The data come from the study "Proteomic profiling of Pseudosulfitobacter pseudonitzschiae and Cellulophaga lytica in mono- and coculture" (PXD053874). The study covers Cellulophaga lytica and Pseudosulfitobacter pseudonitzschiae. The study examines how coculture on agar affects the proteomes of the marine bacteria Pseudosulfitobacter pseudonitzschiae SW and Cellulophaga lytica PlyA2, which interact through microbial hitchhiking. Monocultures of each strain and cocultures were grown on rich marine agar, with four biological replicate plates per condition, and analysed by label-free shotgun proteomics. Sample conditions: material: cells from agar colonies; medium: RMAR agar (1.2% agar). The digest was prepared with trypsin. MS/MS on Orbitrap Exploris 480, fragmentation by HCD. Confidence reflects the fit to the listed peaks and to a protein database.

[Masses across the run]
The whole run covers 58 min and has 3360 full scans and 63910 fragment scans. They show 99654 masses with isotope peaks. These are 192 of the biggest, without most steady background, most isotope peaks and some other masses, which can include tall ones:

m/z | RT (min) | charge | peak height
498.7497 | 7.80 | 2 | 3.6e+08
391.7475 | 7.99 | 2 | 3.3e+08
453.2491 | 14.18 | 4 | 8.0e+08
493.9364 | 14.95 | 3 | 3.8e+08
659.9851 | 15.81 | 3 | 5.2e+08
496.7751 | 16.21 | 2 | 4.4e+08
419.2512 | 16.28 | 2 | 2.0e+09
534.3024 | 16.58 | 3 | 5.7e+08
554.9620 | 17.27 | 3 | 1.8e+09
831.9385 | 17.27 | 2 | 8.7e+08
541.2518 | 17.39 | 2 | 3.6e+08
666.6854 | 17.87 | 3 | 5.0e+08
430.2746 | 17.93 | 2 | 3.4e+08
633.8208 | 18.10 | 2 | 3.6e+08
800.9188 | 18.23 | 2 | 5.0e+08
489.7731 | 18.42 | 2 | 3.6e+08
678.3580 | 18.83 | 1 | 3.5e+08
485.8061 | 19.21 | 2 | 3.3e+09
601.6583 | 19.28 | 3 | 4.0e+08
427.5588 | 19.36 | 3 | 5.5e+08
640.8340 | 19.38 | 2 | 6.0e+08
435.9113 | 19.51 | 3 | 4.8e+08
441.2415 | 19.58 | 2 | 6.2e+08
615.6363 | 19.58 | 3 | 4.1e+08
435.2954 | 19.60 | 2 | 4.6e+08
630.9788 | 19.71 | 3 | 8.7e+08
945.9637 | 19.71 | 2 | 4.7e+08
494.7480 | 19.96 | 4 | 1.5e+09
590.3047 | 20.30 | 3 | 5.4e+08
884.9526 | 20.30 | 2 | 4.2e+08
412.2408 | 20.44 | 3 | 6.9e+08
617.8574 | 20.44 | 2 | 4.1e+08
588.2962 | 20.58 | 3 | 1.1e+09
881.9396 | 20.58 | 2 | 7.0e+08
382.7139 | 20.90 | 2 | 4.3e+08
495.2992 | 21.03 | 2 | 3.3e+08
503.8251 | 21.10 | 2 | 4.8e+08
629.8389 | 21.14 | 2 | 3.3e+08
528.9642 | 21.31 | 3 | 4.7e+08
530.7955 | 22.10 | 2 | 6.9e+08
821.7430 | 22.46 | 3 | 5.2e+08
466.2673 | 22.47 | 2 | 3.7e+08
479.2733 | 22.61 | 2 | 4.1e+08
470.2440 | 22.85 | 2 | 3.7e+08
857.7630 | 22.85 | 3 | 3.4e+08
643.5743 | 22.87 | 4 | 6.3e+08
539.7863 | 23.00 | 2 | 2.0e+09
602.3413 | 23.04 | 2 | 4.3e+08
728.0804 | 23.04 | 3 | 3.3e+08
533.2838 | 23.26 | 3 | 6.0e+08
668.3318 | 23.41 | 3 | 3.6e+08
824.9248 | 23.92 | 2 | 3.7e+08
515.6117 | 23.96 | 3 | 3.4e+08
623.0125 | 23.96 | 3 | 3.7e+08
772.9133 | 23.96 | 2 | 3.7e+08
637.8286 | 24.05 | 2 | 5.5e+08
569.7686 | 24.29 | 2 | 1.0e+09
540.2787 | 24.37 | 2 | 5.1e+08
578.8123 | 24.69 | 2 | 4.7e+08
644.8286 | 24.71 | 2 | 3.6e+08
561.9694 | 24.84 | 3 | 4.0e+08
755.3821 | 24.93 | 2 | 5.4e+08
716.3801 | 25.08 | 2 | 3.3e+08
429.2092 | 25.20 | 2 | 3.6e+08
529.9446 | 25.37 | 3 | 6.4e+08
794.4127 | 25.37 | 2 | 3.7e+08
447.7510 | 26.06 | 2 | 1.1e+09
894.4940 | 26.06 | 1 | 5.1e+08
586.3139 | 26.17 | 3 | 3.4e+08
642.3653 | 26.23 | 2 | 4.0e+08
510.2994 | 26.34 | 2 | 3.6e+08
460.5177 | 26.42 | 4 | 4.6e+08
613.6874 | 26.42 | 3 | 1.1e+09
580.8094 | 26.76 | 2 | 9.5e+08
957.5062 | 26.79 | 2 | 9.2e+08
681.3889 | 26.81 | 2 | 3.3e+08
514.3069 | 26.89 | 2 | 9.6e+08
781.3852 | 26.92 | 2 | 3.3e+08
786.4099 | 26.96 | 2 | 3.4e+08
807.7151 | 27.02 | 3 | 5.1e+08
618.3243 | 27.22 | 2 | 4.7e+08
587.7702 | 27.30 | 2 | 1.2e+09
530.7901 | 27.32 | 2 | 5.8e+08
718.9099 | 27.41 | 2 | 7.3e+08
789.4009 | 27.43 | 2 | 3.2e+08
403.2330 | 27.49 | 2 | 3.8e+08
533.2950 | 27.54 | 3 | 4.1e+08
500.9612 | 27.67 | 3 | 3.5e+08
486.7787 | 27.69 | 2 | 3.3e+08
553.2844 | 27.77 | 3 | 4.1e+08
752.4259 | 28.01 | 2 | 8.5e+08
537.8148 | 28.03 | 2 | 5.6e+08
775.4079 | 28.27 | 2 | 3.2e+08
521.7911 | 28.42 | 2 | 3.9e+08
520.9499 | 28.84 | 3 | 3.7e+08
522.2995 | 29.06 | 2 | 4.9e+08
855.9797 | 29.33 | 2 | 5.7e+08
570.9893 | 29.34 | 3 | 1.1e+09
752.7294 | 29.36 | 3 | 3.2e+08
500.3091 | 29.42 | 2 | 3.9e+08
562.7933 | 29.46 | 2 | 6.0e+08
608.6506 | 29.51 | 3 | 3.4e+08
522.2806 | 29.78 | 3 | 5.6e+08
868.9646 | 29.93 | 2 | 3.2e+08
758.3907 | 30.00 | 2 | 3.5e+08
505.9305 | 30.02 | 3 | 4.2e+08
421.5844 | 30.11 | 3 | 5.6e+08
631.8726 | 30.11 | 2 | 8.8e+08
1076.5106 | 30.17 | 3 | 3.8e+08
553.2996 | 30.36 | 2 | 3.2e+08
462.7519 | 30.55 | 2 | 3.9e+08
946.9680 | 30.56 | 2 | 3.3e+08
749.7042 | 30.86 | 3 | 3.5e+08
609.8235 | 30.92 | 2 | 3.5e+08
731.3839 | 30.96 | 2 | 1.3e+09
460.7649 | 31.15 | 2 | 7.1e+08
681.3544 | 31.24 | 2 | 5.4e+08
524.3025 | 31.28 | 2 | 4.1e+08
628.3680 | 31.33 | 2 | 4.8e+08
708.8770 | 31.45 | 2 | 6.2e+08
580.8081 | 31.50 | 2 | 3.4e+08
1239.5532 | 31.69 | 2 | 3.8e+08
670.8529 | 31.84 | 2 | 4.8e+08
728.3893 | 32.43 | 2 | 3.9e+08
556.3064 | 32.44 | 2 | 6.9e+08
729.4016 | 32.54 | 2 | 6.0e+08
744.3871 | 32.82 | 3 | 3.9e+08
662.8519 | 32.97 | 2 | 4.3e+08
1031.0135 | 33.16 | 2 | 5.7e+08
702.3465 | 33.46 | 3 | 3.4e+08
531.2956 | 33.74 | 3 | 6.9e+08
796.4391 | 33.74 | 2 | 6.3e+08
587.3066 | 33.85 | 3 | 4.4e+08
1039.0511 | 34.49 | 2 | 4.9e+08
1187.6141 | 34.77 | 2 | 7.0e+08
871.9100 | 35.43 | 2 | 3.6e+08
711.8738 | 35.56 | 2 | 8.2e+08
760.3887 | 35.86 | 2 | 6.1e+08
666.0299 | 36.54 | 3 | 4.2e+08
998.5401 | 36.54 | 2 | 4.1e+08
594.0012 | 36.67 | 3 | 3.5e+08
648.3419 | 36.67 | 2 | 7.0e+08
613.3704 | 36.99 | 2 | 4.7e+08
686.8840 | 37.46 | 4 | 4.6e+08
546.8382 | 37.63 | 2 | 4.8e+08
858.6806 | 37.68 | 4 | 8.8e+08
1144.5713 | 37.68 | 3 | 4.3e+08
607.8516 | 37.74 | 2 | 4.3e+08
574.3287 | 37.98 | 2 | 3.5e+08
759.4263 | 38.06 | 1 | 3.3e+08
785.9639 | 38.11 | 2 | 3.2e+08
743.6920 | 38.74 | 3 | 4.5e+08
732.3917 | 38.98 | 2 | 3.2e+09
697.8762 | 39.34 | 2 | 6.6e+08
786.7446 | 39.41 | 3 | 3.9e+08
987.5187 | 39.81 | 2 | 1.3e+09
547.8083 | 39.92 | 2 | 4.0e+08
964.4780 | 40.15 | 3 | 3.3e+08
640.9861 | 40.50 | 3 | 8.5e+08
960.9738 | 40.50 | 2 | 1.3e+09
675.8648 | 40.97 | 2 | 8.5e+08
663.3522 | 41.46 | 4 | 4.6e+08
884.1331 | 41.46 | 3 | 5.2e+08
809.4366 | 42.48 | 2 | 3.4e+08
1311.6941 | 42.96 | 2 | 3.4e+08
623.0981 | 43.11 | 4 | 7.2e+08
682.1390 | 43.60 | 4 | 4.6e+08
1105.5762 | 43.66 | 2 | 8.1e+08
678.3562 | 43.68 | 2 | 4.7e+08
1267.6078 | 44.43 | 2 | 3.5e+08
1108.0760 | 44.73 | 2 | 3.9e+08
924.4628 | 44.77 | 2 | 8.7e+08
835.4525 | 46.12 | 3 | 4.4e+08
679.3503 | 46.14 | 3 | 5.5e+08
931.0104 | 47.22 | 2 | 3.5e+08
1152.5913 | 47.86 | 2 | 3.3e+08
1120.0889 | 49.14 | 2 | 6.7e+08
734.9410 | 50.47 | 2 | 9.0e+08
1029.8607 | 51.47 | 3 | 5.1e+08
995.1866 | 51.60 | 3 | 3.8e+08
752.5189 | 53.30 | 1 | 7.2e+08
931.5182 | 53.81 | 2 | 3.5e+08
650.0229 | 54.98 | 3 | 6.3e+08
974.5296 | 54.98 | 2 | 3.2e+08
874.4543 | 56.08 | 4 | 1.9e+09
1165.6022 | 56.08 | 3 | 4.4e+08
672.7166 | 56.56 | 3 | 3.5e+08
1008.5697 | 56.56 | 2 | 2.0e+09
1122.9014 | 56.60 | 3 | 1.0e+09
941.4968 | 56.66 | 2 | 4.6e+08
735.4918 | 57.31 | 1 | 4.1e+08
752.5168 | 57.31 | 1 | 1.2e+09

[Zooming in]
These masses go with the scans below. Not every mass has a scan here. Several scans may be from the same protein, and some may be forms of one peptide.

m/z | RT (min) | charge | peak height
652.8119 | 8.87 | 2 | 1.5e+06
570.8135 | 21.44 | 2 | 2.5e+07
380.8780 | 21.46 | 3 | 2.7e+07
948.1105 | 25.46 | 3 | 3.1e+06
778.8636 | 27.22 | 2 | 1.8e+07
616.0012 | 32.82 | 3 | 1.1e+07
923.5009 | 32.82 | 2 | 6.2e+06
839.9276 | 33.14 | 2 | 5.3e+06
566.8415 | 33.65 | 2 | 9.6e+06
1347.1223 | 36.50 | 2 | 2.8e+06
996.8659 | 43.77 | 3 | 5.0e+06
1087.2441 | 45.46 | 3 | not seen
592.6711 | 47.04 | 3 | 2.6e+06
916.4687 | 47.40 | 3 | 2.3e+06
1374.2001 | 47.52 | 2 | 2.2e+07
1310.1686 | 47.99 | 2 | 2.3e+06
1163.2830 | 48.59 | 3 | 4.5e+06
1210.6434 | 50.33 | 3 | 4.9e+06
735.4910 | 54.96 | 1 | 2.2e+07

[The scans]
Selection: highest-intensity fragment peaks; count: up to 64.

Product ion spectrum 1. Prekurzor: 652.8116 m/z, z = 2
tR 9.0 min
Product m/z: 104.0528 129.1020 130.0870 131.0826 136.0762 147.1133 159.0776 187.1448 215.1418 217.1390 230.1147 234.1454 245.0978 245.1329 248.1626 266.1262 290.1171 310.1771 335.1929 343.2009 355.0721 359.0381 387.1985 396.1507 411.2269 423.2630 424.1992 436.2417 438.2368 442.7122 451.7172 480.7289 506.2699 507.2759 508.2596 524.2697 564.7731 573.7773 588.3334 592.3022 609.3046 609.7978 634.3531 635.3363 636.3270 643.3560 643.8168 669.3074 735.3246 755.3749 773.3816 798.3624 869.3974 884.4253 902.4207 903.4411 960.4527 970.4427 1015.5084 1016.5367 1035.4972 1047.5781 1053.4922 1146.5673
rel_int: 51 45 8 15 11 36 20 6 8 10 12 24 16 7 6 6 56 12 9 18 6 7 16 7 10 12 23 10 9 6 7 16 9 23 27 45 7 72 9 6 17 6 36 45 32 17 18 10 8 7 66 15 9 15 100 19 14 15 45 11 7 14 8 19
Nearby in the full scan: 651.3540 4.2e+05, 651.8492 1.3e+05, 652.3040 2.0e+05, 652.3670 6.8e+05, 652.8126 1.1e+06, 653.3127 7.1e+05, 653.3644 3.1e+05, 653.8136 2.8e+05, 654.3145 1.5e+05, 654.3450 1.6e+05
Peaks accounted for: 147.1133 (y1+); 234.1454 (y2+); 335.1929 (y3+); 436.2417 (y4+); 507.2759 (y5+); 636.3270 (y6+); 773.3816 (y7+); 387.1985 (y7++); 902.4207 (y8+); 451.7172 (y8++); 1015.5084 (y9+); 508.2596 (y9++); 1146.5673 (y10+); 573.7773 (y10++); 609.3046 (y11++); 159.0776 (b2+); 290.1171 (b3+); 669.3074 (b6+); 869.3974 (b8+); 970.4427 (b9+); 129.1020 (y1-H2O+); 130.0870 (y1-NH3+); 755.3749 (y7-H2O+); 884.4253 (y8-H2O+); 442.7122 (y8-H2O++); 564.7731 (y10-H2O++); 131.0826 (a2+); 643.8168 (p-H2O++); 217.1390 (int MI-CO); 245.1329 (int MI); 396.1507 (int EHE); 104.0528 (Imm-M)
First choice: SAMIEHEATTSK
How sure: secure, 99%

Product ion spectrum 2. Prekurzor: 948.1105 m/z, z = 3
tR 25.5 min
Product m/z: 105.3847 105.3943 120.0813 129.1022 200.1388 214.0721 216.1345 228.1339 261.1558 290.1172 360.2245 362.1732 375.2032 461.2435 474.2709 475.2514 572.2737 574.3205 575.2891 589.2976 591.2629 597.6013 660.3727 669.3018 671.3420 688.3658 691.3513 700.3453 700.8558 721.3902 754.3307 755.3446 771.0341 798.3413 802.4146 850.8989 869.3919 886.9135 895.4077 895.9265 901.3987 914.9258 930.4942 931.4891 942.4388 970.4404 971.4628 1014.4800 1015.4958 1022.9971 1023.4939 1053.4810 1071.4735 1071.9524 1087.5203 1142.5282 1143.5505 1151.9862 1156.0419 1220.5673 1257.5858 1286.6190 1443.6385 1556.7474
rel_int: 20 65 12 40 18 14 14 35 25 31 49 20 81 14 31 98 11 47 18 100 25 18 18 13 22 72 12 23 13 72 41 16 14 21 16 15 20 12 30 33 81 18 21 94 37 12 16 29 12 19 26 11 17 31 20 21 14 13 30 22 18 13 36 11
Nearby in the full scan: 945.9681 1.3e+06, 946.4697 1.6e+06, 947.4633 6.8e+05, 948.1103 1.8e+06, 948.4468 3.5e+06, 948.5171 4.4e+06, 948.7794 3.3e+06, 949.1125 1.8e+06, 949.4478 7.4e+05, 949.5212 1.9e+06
Compared with scan 1, the neutral mass is about 1537.70 Da heavier. The peaks in common include scan 1's b3+, b6+, b8+ and b9+. Shifted by that mass, divided by the ion's charge: that scan's y7++ to 1156.0419 (y19++ here), y8++ to 1220.5673 (y20++ here).
Peaks accounted for: 591.2629 (y4+); 754.3307 (y5+); 901.3987 (y6+); 1014.4800 (y7+); 1142.5282 (y8+); 1257.5858 (y9+); 1443.6385 (y11+); 1022.9971 (y17++); 1087.5203 (y18++); 1156.0419 (y19++); 1220.5673 (y20++); 290.1172 (b3+); 669.3018 (b6+); 798.3413 (b7+); 869.3919 (b8+); 970.4404 (b9+); 1071.4735 (b10+); 1286.6190 (b12+); 700.3453 (b13++); 850.8989 (b16++); 914.9258 (b17++); 971.4628 (b18++); 1053.4810 (b10-H2O+); 691.3513 (b13-H2O++); 942.4388 (p-NH3+++); 120.0813 (Imm-F); 1023.4939 (y17++ M+1)
First choice: SAMIEHEATTSKIGEDQIFYC[+71.0371]NQR
How sure: probable, 90%

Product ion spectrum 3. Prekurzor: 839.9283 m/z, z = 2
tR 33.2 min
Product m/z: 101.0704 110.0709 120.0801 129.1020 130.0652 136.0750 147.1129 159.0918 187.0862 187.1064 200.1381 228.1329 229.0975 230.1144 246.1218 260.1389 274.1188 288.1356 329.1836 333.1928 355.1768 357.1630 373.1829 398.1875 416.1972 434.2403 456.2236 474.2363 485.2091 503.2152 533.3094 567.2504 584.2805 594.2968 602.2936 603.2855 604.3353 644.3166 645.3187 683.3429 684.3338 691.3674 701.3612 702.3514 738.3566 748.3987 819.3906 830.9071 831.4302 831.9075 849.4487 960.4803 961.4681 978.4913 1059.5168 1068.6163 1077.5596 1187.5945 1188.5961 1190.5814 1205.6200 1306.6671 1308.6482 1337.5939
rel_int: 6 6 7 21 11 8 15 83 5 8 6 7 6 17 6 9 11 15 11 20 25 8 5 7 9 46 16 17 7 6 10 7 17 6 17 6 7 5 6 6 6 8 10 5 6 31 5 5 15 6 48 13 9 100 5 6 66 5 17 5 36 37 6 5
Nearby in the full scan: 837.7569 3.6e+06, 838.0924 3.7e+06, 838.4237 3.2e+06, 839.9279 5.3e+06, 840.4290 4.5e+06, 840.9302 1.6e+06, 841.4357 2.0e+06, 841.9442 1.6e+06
Peaks accounted for: 147.1129 (y1+); 333.1928 (y2+); 434.2403 (y3+); 533.3094 (y4+); 748.3987 (y7+); 849.4487 (y8+); 978.4913 (y9+); 1077.5596 (y10+); 1205.6200 (y11+); 1306.6671 (y12+); 187.1064 (b2+); 373.1829 (b3+); 474.2363 (b4+); 602.2936 (b5+); 701.3612 (b6+); 129.1020 (y1-H2O+); 831.4302 (y8-H2O+); 960.4803 (y9-H2O+); 961.4681 (y9-NH3+); 1188.5961 (y11-NH3+); 645.3187 (y12-NH3++); 738.3566 (y13-NH3++); 355.1768 (b3-H2O+); 456.2236 (b4-H2O+); 584.2805 (b5-H2O+); 684.3338 (b6-NH3+); 200.1381 (int QV-CO); 228.1329 (int QV); 230.1144 (int TQ); 246.1218 (int SW-CO); 260.1389 (int WT-CO); 274.1188 (int SW); 288.1356 (int WT); 329.1836 (int TQV); 101.0704 (Imm-Q); 159.0918 (Imm-W)
First choice: VSWTQVETGSAVTWK
How sure: secure, 99%

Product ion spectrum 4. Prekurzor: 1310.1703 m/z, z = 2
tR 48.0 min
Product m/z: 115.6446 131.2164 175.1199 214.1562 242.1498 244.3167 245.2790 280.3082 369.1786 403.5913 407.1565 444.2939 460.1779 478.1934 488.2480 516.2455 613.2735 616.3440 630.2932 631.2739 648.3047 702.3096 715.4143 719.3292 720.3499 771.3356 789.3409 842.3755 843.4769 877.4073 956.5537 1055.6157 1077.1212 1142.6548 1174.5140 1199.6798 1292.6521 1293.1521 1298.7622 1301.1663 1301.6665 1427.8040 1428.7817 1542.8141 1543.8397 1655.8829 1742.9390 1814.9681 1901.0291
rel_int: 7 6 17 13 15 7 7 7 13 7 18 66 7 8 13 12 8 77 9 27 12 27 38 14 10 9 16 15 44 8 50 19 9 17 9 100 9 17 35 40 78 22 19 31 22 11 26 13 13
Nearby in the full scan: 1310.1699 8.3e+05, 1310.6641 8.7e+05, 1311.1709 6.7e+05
Peaks accounted for: 175.1199 (y1+); 444.2939 (y4+); 616.3440 (y6+); 715.4143 (y7+); 843.4769 (y8+); 956.5537 (y9+); 1055.6157 (y10+); 1142.6548 (y11+); 1199.6798 (y12+); 1298.7622 (y13+); 1427.8040 (y14+); 1542.8141 (y15+); 1655.8829 (y16+); 1742.9390 (y17+); 1901.0291 (y19+); 242.1498 (b2+); 648.3047 (b6+); 719.3292 (b7+); 877.4073 (b9+); 369.1786 (b4-NH3+); 516.2455 (b5-NH3+); 630.2932 (b6-H2O+); 631.2739 (b6-NH3+); 702.3096 (b7-NH3+); 789.3409 (b8-NH3+); 214.1562 (a2+); 1301.1663 (p-H2O++); 1301.6665 (p-NH3++); 407.1565 (int SGFD)
First choice: QLSGFDASASLDEVGSVLQVGDGIVR
How sure: secure, 99%

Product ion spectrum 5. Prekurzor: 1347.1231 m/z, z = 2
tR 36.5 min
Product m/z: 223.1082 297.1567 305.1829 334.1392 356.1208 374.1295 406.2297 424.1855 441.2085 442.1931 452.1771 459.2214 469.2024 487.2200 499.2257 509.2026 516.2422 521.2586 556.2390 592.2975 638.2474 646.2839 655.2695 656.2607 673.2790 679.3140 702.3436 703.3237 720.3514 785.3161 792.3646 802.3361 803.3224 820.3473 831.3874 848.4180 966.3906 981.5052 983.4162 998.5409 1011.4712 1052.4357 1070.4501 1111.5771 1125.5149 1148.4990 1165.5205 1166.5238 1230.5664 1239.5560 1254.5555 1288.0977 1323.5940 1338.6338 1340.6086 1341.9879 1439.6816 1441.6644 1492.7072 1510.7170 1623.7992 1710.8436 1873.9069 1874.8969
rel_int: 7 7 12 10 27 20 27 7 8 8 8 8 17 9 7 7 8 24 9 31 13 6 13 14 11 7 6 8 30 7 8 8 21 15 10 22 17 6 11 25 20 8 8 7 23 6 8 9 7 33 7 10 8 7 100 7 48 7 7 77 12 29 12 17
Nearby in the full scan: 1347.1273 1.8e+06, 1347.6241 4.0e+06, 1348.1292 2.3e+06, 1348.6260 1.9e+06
Peaks accounted for: 305.1829 (y3+); 406.2297 (y4+); 521.2586 (y5+); 592.2975 (y6+); 720.3514 (y7+); 848.4180 (y8+); 1011.4712 (y9+); 1125.5149 (y10+); 1239.5560 (y11+); 1340.6086 (y12+); 1439.6816 (y13+); 1510.7170 (y14+); 1623.7992 (y15+); 1710.8436 (y16+); 1873.9069 (y17+); 374.1295 (b4+); 487.2200 (b5+); 673.2790 (b7+); 820.3473 (b8+); 983.4162 (b9+); 1070.4501 (b10+); 1254.5555 (b12+); 702.3436 (y7-H2O+); 703.3237 (y7-NH3+); 831.3874 (y8-NH3+); 1323.5940 (y12-NH3+); 1492.7072 (y14-H2O+); 356.1208 (b4-H2O+); 469.2024 (b5-H2O+); 655.2695 (b7-H2O+); 656.2607 (b7-NH3+); 802.3361 (b8-H2O+); 803.3224 (b8-NH3+); 966.3906 (b9-NH3+); 1052.4357 (b10-H2O+); 1165.5205 (b11-H2O+); 459.2214 (a5+); 334.1392 (int GEF); 1166.5238 (b11-H2O+ M+1); 1874.8969 (y17+ M+1)
First choice: GDNSIGEFYSIAVTNNYQQADTGTK
How sure: secure, 99%

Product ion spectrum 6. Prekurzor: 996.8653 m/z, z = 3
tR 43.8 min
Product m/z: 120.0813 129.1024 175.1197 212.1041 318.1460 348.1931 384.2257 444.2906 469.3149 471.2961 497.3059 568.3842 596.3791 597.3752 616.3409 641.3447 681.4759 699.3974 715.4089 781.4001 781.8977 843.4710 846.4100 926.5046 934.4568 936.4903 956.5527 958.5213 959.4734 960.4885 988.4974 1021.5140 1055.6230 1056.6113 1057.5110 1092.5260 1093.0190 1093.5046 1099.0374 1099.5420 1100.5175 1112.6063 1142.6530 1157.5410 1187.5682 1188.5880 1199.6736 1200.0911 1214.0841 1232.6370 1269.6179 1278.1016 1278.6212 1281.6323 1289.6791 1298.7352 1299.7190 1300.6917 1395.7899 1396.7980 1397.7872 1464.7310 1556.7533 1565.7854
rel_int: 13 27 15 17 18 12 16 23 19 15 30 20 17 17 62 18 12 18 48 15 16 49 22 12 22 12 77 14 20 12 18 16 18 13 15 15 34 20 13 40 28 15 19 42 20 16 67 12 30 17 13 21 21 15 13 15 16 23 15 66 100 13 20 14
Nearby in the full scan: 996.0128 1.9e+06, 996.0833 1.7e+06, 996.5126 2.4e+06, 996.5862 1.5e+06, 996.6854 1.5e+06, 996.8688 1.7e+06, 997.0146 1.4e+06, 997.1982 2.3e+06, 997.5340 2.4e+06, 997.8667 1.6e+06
Against scan 4, the neutral mass is about 369.25 Da heavier. Recurring here: scan 4's y6+, y7+, y8+, y9+, y10+, y11+, y12+ and y13+.
Peaks accounted for: 175.1197 (y1+); 444.2906 (y4+); 616.3409 (y6+); 715.4089 (y7+); 843.4710 (y8+); 956.5527 (y9+); 1055.6230 (y10+); 1142.6530 (y11+); 1199.6736 (y12+); 1298.7352 (y13+); 781.4001 (b15++); 120.0813 (Imm-F); 781.8977 (b15++ M+1)
First choice: LKQQLSGFDASASLDEVGSVLQVGDGIVR
How sure: probable, 90%

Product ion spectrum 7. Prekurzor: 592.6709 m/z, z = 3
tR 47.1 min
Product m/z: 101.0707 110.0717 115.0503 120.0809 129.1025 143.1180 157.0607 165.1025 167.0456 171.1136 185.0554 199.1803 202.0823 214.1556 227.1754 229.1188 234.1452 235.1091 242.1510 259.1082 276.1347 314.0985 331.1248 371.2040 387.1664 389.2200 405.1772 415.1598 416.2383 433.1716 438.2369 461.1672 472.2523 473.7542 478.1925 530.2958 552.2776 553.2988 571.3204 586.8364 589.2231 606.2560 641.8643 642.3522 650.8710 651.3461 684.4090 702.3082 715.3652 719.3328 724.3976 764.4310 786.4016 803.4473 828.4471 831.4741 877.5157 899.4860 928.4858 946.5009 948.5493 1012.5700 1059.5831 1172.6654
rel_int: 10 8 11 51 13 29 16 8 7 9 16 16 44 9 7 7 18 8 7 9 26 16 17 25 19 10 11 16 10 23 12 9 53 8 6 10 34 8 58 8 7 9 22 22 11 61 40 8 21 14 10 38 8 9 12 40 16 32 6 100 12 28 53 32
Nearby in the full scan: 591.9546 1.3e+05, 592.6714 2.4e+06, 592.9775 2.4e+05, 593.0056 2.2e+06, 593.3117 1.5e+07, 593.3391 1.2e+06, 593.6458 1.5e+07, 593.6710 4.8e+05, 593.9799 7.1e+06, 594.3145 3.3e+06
Peaks accounted for: 234.1452 (y2+); 438.2369 (y4+); 552.2776 (y5+); 651.3461 (y6+); 764.4310 (y7+); 877.5157 (y8+); 948.5493 (y9+); 803.4473 (y15++); 171.1136 (b2+); 715.3652 (b7+); 828.4471 (b8+); 899.4860 (b9+); 1012.5700 (b10+); 129.1025 (y1-H2O+); 143.1180 (a2+); 120.0809 (Imm-F)
First choice: GIDTEKAIALIVNGFSK
How sure: secure, 99%
Further peaks fit a co-eluting peptide: SNEFQLIDFLVTHSK/3 at m/z 593.31, with 202.0823 (b2+); 331.1248 (b3+); 371.2040 (y3+); 472.2523 (y4+); 478.1925 (b4+); 571.3204 (y5+); 606.2560 (b5+); 684.4090 (y6+); 719.3328 (b6+); 831.4741 (y7+); 946.5009 (y8+); 1059.5831 (y9+); 1172.6654 (y10+)

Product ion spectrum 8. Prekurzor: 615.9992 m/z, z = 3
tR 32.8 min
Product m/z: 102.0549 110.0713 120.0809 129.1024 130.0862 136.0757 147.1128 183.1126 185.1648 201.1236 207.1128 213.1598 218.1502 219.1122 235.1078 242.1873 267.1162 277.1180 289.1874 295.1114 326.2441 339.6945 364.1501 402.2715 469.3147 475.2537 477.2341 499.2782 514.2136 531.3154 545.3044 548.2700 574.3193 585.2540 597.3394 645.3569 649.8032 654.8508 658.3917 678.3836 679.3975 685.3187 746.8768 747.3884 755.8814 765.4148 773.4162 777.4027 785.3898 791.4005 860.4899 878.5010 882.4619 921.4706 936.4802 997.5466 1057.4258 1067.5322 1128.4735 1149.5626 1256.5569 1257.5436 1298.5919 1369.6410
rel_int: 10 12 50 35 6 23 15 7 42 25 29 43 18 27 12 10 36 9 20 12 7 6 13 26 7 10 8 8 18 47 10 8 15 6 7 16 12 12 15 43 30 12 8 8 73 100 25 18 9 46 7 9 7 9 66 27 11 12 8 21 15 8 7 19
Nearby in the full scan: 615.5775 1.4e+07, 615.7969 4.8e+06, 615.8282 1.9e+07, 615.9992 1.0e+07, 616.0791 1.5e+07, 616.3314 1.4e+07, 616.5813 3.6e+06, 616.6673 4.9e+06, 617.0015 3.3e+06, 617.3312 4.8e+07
Peaks accounted for: 147.1128 (y1+); 475.2537 (y4+); 574.3193 (y5+); 645.3569 (y6+); 921.4706 (y8+); 1149.5626 (y10+); 129.1024 (y1-H2O+); 130.0862 (y1-NH3+); 777.4027 (b14-H2O++); 102.0549 (a1+); 201.1236 (a2+); 120.0809 (Imm-F)
First choice: EVLNKLPMEFAVEAQK
How sure: probable, 85%
Further peaks fit a co-eluting peptide: IVLKDGSFHPVDSDALSFELAAK/4 at m/z 615.58, with 213.1598 (b2+); 218.1502 (y2+); 289.1874 (y3+); 326.2441 (b3+); 402.2715 (y4+); 531.3154 (y5+); 678.3836 (y6+); 765.4148 (y7+); 860.4899 (b8+); 878.5010 (y8+); 997.5466 (b9+)

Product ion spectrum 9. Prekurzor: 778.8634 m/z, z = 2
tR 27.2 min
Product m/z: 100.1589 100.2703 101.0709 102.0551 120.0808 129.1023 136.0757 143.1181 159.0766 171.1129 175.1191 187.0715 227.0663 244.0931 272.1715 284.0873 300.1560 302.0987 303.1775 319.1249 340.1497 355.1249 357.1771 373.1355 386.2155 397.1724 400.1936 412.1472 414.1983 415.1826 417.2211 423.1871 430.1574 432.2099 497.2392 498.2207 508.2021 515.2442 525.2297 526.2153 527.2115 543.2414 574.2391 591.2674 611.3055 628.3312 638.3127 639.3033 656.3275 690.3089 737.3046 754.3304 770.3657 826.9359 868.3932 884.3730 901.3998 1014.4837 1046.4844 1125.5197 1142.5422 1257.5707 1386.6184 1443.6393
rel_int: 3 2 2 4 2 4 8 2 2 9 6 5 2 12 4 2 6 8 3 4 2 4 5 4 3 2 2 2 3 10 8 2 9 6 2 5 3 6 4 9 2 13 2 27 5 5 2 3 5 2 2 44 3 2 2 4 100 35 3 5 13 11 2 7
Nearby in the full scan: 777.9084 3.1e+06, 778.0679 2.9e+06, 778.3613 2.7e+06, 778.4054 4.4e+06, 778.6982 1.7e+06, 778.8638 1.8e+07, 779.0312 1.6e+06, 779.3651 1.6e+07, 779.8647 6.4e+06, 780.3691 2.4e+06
Compared with scan 2, the neutral mass is about 1285.60 Da lighter. Recurring here: that scan's y4+, y5+, y6+, y7+, y8+, y9+ and y11+.
Peaks accounted for: 175.1191 (y1+); 303.1775 (y2+); 417.2211 (y3+); 591.2674 (y4+); 754.3304 (y5+); 901.3998 (y6+); 1014.4837 (y7+); 1142.5422 (y8+); 1257.5707 (y9+); 1386.6184 (y10+); 1443.6393 (y11+); 171.1129 (b2+); 300.1560 (b3+); 415.1826 (b4+); 543.2414 (b5+); 656.3275 (b6+); 400.1936 (y3-NH3+); 574.2391 (y4-NH3+); 737.3046 (y5-NH3+); 884.3730 (y6-NH3+); 1125.5197 (y8-NH3+); 397.1724 (b4-H2O+); 525.2297 (b5-H2O+); 526.2153 (b5-NH3+); 638.3127 (b6-H2O+); 639.3033 (b6-NH3+); 143.1181 (a2+); 515.2442 (a5+); 628.3312 (a6+); 159.0766 (int GE-CO); 187.0715 (int GE); 244.0931 (int DQ); 284.0873 (int GED-H2O); 302.0987 (int GED); 355.1249 (int EDQ-H2O); 357.1771 (int DQI); 373.1355 (int EDQ); 430.1574 (int GEDQ); 101.0709 (Imm-Q); 102.0551 (Imm-E); 120.0808 (Imm-F); 136.0757 (Imm-Y)
First choice: IGEDQIFYC[+71.0371]NQR
How sure: probable, 90%

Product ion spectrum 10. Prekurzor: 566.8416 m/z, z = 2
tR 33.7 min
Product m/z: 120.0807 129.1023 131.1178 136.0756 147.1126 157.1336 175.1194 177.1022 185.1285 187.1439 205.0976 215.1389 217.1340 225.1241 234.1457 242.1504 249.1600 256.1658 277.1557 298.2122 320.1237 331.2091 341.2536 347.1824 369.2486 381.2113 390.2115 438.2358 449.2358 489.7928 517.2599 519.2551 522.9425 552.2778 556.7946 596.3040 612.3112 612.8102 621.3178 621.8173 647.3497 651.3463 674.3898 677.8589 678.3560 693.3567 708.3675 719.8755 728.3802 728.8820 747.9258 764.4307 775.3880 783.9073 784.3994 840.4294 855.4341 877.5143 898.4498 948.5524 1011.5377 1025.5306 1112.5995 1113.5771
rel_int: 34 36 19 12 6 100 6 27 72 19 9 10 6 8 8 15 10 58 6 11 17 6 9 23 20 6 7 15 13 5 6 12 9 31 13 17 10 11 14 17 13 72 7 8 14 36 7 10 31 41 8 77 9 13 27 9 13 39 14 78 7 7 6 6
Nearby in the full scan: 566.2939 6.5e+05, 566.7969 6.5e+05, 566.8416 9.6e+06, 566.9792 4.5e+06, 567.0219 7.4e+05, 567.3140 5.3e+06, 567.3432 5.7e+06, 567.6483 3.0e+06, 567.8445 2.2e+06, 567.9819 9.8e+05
Relative to scan 7, the neutral mass is about 643.32 Da lighter. The peaks in common include that scan's y2+, y4+, y5+, y6+, y7+, y8+ and y9+. Moved by the same mass: that scan's b8+ to 185.1285 (b2+ here), b9+ to 256.1658 (b3+ here), b10+ to 369.2486 (b4+ here).
Peaks accounted for: 147.1126 (y1+); 234.1457 (y2+); 381.2113 (y3+); 438.2358 (y4+); 552.2778 (y5+); 651.3463 (y6+); 764.4307 (y7+); 877.5143 (y8+); 948.5524 (y9+); 185.1285 (b2+); 256.1658 (b3+); 369.2486 (b4+); 129.1023 (y1-H2O+); 157.1336 (a2+); 341.2536 (a4+); 298.2122 (int IAL); 120.0807 (Imm-F)
First choice: AIALIVNGFSK
How sure: secure, 99%
Further peaks fit a co-eluting peptide: GFDLKIGKFPFSASGK/3 at m/z 566.98, with 205.0976 (b2+); 320.1237 (b3+); 449.2358 (y5+); 596.3040 (y6+); 674.3898 (b6+); 693.3567 (y7+); 840.4294 (y8+)

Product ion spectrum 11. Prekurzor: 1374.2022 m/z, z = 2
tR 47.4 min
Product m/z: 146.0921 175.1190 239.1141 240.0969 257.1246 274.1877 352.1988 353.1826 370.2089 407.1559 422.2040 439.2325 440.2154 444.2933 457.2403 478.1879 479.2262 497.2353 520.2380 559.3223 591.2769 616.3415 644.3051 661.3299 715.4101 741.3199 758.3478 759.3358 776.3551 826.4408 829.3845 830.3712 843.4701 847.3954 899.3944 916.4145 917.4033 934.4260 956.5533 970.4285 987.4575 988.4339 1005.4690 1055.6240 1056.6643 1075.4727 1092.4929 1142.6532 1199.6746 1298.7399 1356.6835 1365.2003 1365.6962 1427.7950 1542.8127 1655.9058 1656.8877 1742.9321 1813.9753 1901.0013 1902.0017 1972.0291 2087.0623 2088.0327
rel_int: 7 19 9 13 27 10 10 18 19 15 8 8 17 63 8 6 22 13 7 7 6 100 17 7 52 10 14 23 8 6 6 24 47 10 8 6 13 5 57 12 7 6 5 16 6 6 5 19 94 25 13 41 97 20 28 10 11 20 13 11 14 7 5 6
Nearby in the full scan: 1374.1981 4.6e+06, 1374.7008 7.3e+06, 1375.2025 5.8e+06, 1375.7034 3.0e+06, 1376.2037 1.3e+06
Relative to scan 4, the neutral mass is about 128.06 Da heavier. Recurring here: scan 4's y11+, y12+, y13+, y14+, y15+, y16+, y17+ and y19+. Moved by the same mass: that scan's b2+ to 370.2089 (b3+ here), b6+ to 776.3551 (b7+ here), b7+ to 847.3954 (b8+ here), b9+ to 1005.4690 (b10+ here).
Peaks accounted for: 175.1190 (y1+); 274.1877 (y2+); 444.2933 (y4+); 559.3223 (y5+); 616.3415 (y6+); 715.4101 (y7+); 843.4701 (y8+); 956.5533 (y9+); 1055.6240 (y10+); 1142.6532 (y11+); 1199.6746 (y12+); 1298.7399 (y13+); 1427.7950 (y14+); 1542.8127 (y15+); 1655.9058 (y16+); 1742.9321 (y17+); 1813.9753 (y18+); 1901.0013 (y19+); 1972.0291 (y20+); 2087.0623 (y21+); 257.1246 (b2+); 370.2089 (b3+); 457.2403 (b4+); 661.3299 (b6+); 776.3551 (b7+); 847.3954 (b8+); 934.4260 (b9+); 1005.4690 (b10+); 1092.4929 (b11+); 826.4408 (y8-NH3+); 239.1141 (b2-H2O+); 240.0969 (b2-NH3+); 352.1988 (b3-H2O+); 353.1826 (b3-NH3+); 439.2325 (b4-H2O+); 440.2154 (b4-NH3+); 497.2353 (b5-NH3+); 644.3051 (b6-NH3+); 758.3478 (b7-H2O+); 759.3358 (b7-NH3+); 829.3845 (b8-H2O+); 830.3712 (b8-NH3+); 916.4145 (b9-H2O+); 917.4033 (b9-NH3+); 987.4575 (b10-H2O+); 988.4339 (b10-NH3+); 1075.4727 (b11-NH3+); 1365.2003 (p-H2O++); 1365.6962 (p-NH3++); 407.1559 (int SGFD); 1902.0017 (y19+ M+1)
First choice: QQLSGFDASASLDEVGSVLQVGDGIVR
How sure: secure, 99%

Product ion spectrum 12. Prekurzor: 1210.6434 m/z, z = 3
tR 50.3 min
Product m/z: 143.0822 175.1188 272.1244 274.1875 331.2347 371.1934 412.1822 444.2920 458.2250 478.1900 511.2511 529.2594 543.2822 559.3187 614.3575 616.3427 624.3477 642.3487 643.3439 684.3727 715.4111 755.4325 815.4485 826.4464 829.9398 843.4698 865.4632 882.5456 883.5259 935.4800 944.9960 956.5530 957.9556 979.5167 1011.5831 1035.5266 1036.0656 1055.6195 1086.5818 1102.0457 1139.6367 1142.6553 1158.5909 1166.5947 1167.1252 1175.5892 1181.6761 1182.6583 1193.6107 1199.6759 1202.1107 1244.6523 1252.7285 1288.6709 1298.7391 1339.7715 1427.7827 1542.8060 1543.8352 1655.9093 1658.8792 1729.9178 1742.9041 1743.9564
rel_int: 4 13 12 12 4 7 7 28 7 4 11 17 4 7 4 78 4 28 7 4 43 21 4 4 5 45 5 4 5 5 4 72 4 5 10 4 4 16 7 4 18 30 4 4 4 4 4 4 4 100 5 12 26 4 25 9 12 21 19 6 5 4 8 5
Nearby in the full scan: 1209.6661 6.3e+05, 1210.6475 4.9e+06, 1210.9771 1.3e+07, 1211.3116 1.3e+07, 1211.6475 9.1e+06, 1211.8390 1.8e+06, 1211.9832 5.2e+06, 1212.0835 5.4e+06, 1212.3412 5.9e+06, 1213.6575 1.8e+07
Relative to scan 6, the neutral mass is about 641.33 Da heavier. The peaks in common include that scan's y6+, y7+, y8+, y9+, y10+, y11+, y12+ and y13+.
Peaks accounted for: 175.1188 (y1+); 274.1875 (y2+); 444.2920 (y4+); 559.3187 (y5+); 616.3427 (y6+); 715.4111 (y7+); 843.4698 (y8+); 956.5530 (y9+); 1055.6195 (y10+); 1142.6553 (y11+); 1199.6759 (y12+); 1298.7391 (y13+); 1427.7827 (y14+); 1542.8060 (y15+); 1655.9093 (y16+); 1742.9041 (y17+); 143.0822 (b2+); 272.1244 (b3+); 371.1934 (b4+); 458.2250 (b5+); 529.2594 (b6+); 642.3487 (b7+); 755.4325 (b8+); 883.5259 (b9+); 1011.5831 (b10+); 1139.6367 (b11+); 1252.7285 (b12+); 1339.7715 (b13+); 1543.8352 (b15+); 1658.8792 (b16+); 829.9398 (b16++); 1729.9178 (b17+); 865.4632 (b17++); 1166.5947 (b23++); 1244.6523 (b25++); 826.4464 (y8-NH3+); 1181.6761 (y12-H2O+); 1182.6583 (y12-NH3+); 511.2511 (b6-H2O+); 935.4800 (b19-H2O++)
First choice: AAEVSAILKQQLSGFDASASLDEVGSVLQVGDGIVR
How sure: secure, 99%

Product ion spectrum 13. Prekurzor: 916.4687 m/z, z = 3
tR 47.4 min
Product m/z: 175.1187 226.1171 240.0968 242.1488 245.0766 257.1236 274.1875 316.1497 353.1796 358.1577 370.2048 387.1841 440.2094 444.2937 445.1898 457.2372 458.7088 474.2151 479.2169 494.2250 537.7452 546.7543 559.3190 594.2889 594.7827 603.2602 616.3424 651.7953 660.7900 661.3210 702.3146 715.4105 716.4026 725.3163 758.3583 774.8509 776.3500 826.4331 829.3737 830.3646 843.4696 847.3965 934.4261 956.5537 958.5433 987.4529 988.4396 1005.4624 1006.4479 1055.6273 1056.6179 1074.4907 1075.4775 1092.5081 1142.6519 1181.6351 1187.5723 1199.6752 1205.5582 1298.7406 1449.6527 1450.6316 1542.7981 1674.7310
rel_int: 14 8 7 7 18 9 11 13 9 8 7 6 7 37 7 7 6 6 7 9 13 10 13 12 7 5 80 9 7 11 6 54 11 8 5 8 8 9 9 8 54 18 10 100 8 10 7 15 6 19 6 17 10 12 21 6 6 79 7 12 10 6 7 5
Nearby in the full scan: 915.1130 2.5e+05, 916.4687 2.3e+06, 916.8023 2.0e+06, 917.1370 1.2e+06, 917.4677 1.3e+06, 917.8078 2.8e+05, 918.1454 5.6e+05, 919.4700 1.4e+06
Same neutral mass as scan 11, in a different charge state and at about the same time. Shared peaks include that scan's y7+, y8+, y9+, y10+, y11+, y12+, y13+ and y15+.
Peaks accounted for: 175.1187 (y1+); 274.1875 (y2+); 444.2937 (y4+); 559.3190 (y5+); 616.3424 (y6+); 715.4105 (y7+); 843.4696 (y8+); 956.5537 (y9+); 1055.6273 (y10+); 1142.6519 (y11+); 1199.6752 (y12+); 1298.7406 (y13+); 1542.7981 (y15+); 257.1236 (b2+); 370.2048 (b3+); 457.2372 (b4+); 661.3210 (b6+); 776.3500 (b7+); 847.3965 (b8+); 934.4261 (b9+); 1005.4624 (b10+); 1092.5081 (b11+); 1449.6527 (b14+); 826.4331 (y8-NH3+); 240.0968 (b2-NH3+); 353.1796 (b3-NH3+); 440.2094 (b4-NH3+); 758.3583 (b7-H2O+); 829.3737 (b8-H2O+); 830.3646 (b8-NH3+); 987.4529 (b10-H2O+); 988.4396 (b10-NH3+); 1074.4907 (b11-H2O+); 1075.4775 (b11-NH3+); 1187.5723 (b12-H2O+); 242.1488 (int QL); 245.0766 (int DE); 316.1497 (int SLD); 358.1577 (int LDE); 387.1841 (int ASLD); 445.1898 (int SLDE)
First choice: QQLSGFDASASLDEVGSVLQVGDGIVR
How sure: secure, 99%

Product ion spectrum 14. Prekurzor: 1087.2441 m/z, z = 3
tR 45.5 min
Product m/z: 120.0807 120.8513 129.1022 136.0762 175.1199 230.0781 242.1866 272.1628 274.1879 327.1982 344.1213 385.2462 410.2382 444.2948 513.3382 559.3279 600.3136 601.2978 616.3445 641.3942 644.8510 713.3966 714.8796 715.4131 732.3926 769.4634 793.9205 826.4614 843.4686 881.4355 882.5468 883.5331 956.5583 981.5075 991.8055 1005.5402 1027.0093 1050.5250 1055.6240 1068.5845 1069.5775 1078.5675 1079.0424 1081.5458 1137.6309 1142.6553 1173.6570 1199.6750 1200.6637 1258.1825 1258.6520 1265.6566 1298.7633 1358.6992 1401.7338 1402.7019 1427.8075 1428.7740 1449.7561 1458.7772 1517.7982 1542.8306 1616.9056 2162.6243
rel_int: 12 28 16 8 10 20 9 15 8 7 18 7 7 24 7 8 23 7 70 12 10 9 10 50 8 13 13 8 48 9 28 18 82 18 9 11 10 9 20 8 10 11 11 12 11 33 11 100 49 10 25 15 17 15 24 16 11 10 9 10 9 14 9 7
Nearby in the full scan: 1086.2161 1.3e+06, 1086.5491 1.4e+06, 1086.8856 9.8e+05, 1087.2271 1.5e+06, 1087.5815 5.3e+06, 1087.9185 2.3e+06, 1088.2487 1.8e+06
Relative to scan 6, the neutral mass is about 271.14 Da heavier. Shared peaks include scan 6's y6+, y7+, y8+, y9+, y10+, y11+, y12+ and y13+.
Peaks accounted for: 175.1199 (y1+); 274.1879 (y2+); 444.2948 (y4+); 559.3279 (y5+); 616.3445 (y6+); 715.4131 (y7+); 843.4686 (y8+); 956.5583 (y9+); 1055.6240 (y10+); 1142.6553 (y11+); 1199.6750 (y12+); 1298.7633 (y13+); 1427.8075 (y14+); 1542.8306 (y15+); 272.1628 (b3+); 385.2462 (b4+); 513.3382 (b5+); 641.3942 (b6+); 769.4634 (b7+); 882.5468 (b8+); 1173.6570 (b11+); 644.8510 (b12++); 1517.7982 (b15+); 981.5075 (b19++); 1428.7740 (b14-H2O+); 714.8796 (b14-H2O++); 793.9205 (b16-H2O++); 1050.5250 (b21-H2O++); 230.0781 (int GDG); 242.1866 (int LK); 120.0807 (Imm-F)
First choice: SAILKQQLSGFDASASLDEVGSVLQVGDGIVR
How sure: secure, 99%

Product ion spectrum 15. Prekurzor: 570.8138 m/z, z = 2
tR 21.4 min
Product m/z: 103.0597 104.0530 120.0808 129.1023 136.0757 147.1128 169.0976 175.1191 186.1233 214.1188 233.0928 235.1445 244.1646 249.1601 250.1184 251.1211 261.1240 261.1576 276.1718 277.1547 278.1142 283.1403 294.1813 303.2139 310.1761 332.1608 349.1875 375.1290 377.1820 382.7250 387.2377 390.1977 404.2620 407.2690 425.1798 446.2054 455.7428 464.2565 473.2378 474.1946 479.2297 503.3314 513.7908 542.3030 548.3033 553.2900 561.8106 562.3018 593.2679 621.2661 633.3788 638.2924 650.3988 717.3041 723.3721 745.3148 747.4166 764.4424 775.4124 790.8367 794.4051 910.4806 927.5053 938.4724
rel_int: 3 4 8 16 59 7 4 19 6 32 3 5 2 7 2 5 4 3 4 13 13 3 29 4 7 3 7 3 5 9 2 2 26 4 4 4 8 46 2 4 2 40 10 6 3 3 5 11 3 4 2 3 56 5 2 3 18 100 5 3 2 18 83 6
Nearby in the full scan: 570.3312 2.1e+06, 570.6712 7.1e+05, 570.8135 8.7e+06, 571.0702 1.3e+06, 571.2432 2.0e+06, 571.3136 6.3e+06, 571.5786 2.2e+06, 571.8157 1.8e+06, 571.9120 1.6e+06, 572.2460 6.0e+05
Peaks accounted for: 175.1191 (y1+); 303.2139 (y2+); 404.2620 (y3+); 503.3314 (y4+); 650.3988 (y5+); 764.4424 (y6+); 382.7250 (y6++); 927.5053 (y7+); 464.2565 (y7++); 513.7908 (y8++); 542.3030 (y9++); 214.1188 (b3+); 377.1820 (b4+); 638.2924 (b6+); 387.2377 (y3-NH3+); 633.3788 (y5-NH3+); 747.4166 (y6-NH3+); 910.4806 (y7-NH3+); 455.7428 (y7-NH3++); 474.1946 (b5-NH3+); 621.2661 (b6-NH3+); 186.1233 (a3+); 349.1875 (a4+); 561.8106 (p-H2O++); 562.3018 (p-NH3++); 250.1184 (int YN-CO); 278.1142 (int YN); 425.1798 (int YNF); 120.0808 (Imm-F); 136.0757 (Imm-Y)
First choice: GGVYNFVTKR
How sure: secure, 99%

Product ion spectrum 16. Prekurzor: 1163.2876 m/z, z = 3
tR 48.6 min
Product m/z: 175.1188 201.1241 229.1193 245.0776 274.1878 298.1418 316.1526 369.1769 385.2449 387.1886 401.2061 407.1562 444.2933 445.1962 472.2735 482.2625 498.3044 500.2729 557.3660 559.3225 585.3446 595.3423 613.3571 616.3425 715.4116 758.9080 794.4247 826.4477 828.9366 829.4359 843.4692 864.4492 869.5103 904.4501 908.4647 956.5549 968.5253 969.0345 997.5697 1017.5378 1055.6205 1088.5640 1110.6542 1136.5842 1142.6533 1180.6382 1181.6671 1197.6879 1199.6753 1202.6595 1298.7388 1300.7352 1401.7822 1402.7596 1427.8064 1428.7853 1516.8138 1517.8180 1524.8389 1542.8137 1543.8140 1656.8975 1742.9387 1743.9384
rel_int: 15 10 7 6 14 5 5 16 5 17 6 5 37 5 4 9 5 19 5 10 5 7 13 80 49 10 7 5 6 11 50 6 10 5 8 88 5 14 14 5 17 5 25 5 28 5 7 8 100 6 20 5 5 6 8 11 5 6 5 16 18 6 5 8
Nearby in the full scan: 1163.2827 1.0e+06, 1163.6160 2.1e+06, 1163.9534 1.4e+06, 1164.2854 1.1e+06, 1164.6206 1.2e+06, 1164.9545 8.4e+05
Compared with scan 12, this peptide measures about 142.07 Da lighter. Shared peaks include that scan's y8+, y9+, y10+, y11+, y12+, y13+, y15+ and y17+. Moved by the same mass: that scan's b4+ to 229.1193 (b2+ here), b5+ to 316.1526 (b3+ here), b6+ to 387.1886 (b4+ here), b7+ to 500.2729 (b5+ here), b8+ to 613.3571 (b6+ here).
Peaks accounted for: 175.1188 (y1+); 274.1878 (y2+); 444.2933 (y4+); 559.3225 (y5+); 616.3425 (y6+); 715.4116 (y7+); 843.4692 (y8+); 956.5549 (y9+); 1055.6205 (y10+); 1142.6533 (y11+); 1199.6753 (y12+); 1298.7388 (y13+); 1542.8137 (y15+); 1742.9387 (y17+); 229.1193 (b2+); 316.1526 (b3+); 387.1886 (b4+); 500.2729 (b5+); 613.3571 (b6+); 869.5103 (b8+); 997.5697 (b9+); 1110.6542 (b10+); 1197.6879 (b11+); 1401.7822 (b13+); 1516.8138 (b14+); 758.9080 (b14++); 794.4247 (b15++); 826.4477 (y8-NH3+); 1181.6671 (y12-H2O+); 298.1418 (b3-H2O+); 369.1769 (b4-H2O+); 482.2625 (b5-H2O+); 595.3423 (b6-H2O+); 828.9366 (b16-H2O++); 829.4359 (b16-NH3++); 864.4492 (b17-H2O++); 908.4647 (b18-NH3++); 1136.5842 (b22-NH3++); 201.1241 (a2+); 245.0776 (int DE); 385.2449 (int SAIL); 407.1562 (int SGFD); 445.1962 (int SLDE); 498.3044 (int LKQQ); 1517.8180 (b14+ M+1); 1543.8140 (y15+ M+1); 1743.9384 (y17+ M+1)
First choice: EVSAILKQQLSGFDASASLDEVGSVLQVGDGIVR
How sure: secure, 99%

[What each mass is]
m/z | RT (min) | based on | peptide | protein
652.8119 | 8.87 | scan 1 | SAMIEHEATTSK | FeS assembly protein SufB (F0R9K5)
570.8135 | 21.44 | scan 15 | GGVYNFVTKR | FeS assembly protein SufB (F0R9K5)
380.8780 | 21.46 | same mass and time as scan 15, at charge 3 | GGVYNFVTKR | FeS assembly protein SufB (F0R9K5)
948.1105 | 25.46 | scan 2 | SAMIEHEATTSKIGEDQIFYC[+71.0371]NQR | FeS assembly protein SufB (F0R9K5)
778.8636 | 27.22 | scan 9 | IGEDQIFYC[+71.0371]NQR | FeS assembly protein SufB (F0R9K5)
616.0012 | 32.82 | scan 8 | EVLNKLPMEFAVEAQK | FeS assembly protein SufB (F0R9K5)
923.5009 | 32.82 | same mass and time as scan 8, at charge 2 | EVLNKLPMEFAVEAQK | FeS assembly protein SufB (F0R9K5)
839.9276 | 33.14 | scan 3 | VSWTQVETGSAVTWK | FeS assembly protein SufB (F0R9K5)
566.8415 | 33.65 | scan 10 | AIALIVNGFSK | FeS assembly protein SufB (F0R9K5)
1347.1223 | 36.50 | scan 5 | GDNSIGEFYSIAVTNNYQQADTGTK | FeS assembly protein SufB (F0R9K5)
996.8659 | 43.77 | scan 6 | LKQQLSGFDASASLDEVGSVLQVGDGIVR | atpA
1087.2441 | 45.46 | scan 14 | SAILKQQLSGFDASASLDEVGSVLQVGDGIVR | atpA
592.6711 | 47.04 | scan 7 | GIDTEKAIALIVNGFSK | FeS assembly protein SufB (F0R9K5)
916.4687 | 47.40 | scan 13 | QQLSGFDASASLDEVGSVLQVGDGIVR | atpA
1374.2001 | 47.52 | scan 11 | QQLSGFDASASLDEVGSVLQVGDGIVR | atpA
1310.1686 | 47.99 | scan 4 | QLSGFDASASLDEVGSVLQVGDGIVR | atpA
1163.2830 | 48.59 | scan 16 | EVSAILKQQLSGFDASASLDEVGSVLQVGDGIVR | atpA
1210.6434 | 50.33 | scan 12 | AAEVSAILKQQLSGFDASASLDEVGSVLQVGDGIVR | atpA
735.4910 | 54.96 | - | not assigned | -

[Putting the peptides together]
- Scans 1, 2, 3, 5, 7, 8, 9, 10 and 15: 9 peptides of FeS assembly protein SufB (Celly_1513, F0R9K5). These scans cover residues 282-291, 300-314, 322-346 and 414-470 of its 481 residues.
- Scans 4, 6, 11, 12, 13, 14 and 16: 6 peptides of ATP synthase subunit alpha (atpA, F0RHV5). These scans cover residues 6-41 of its 526 residues.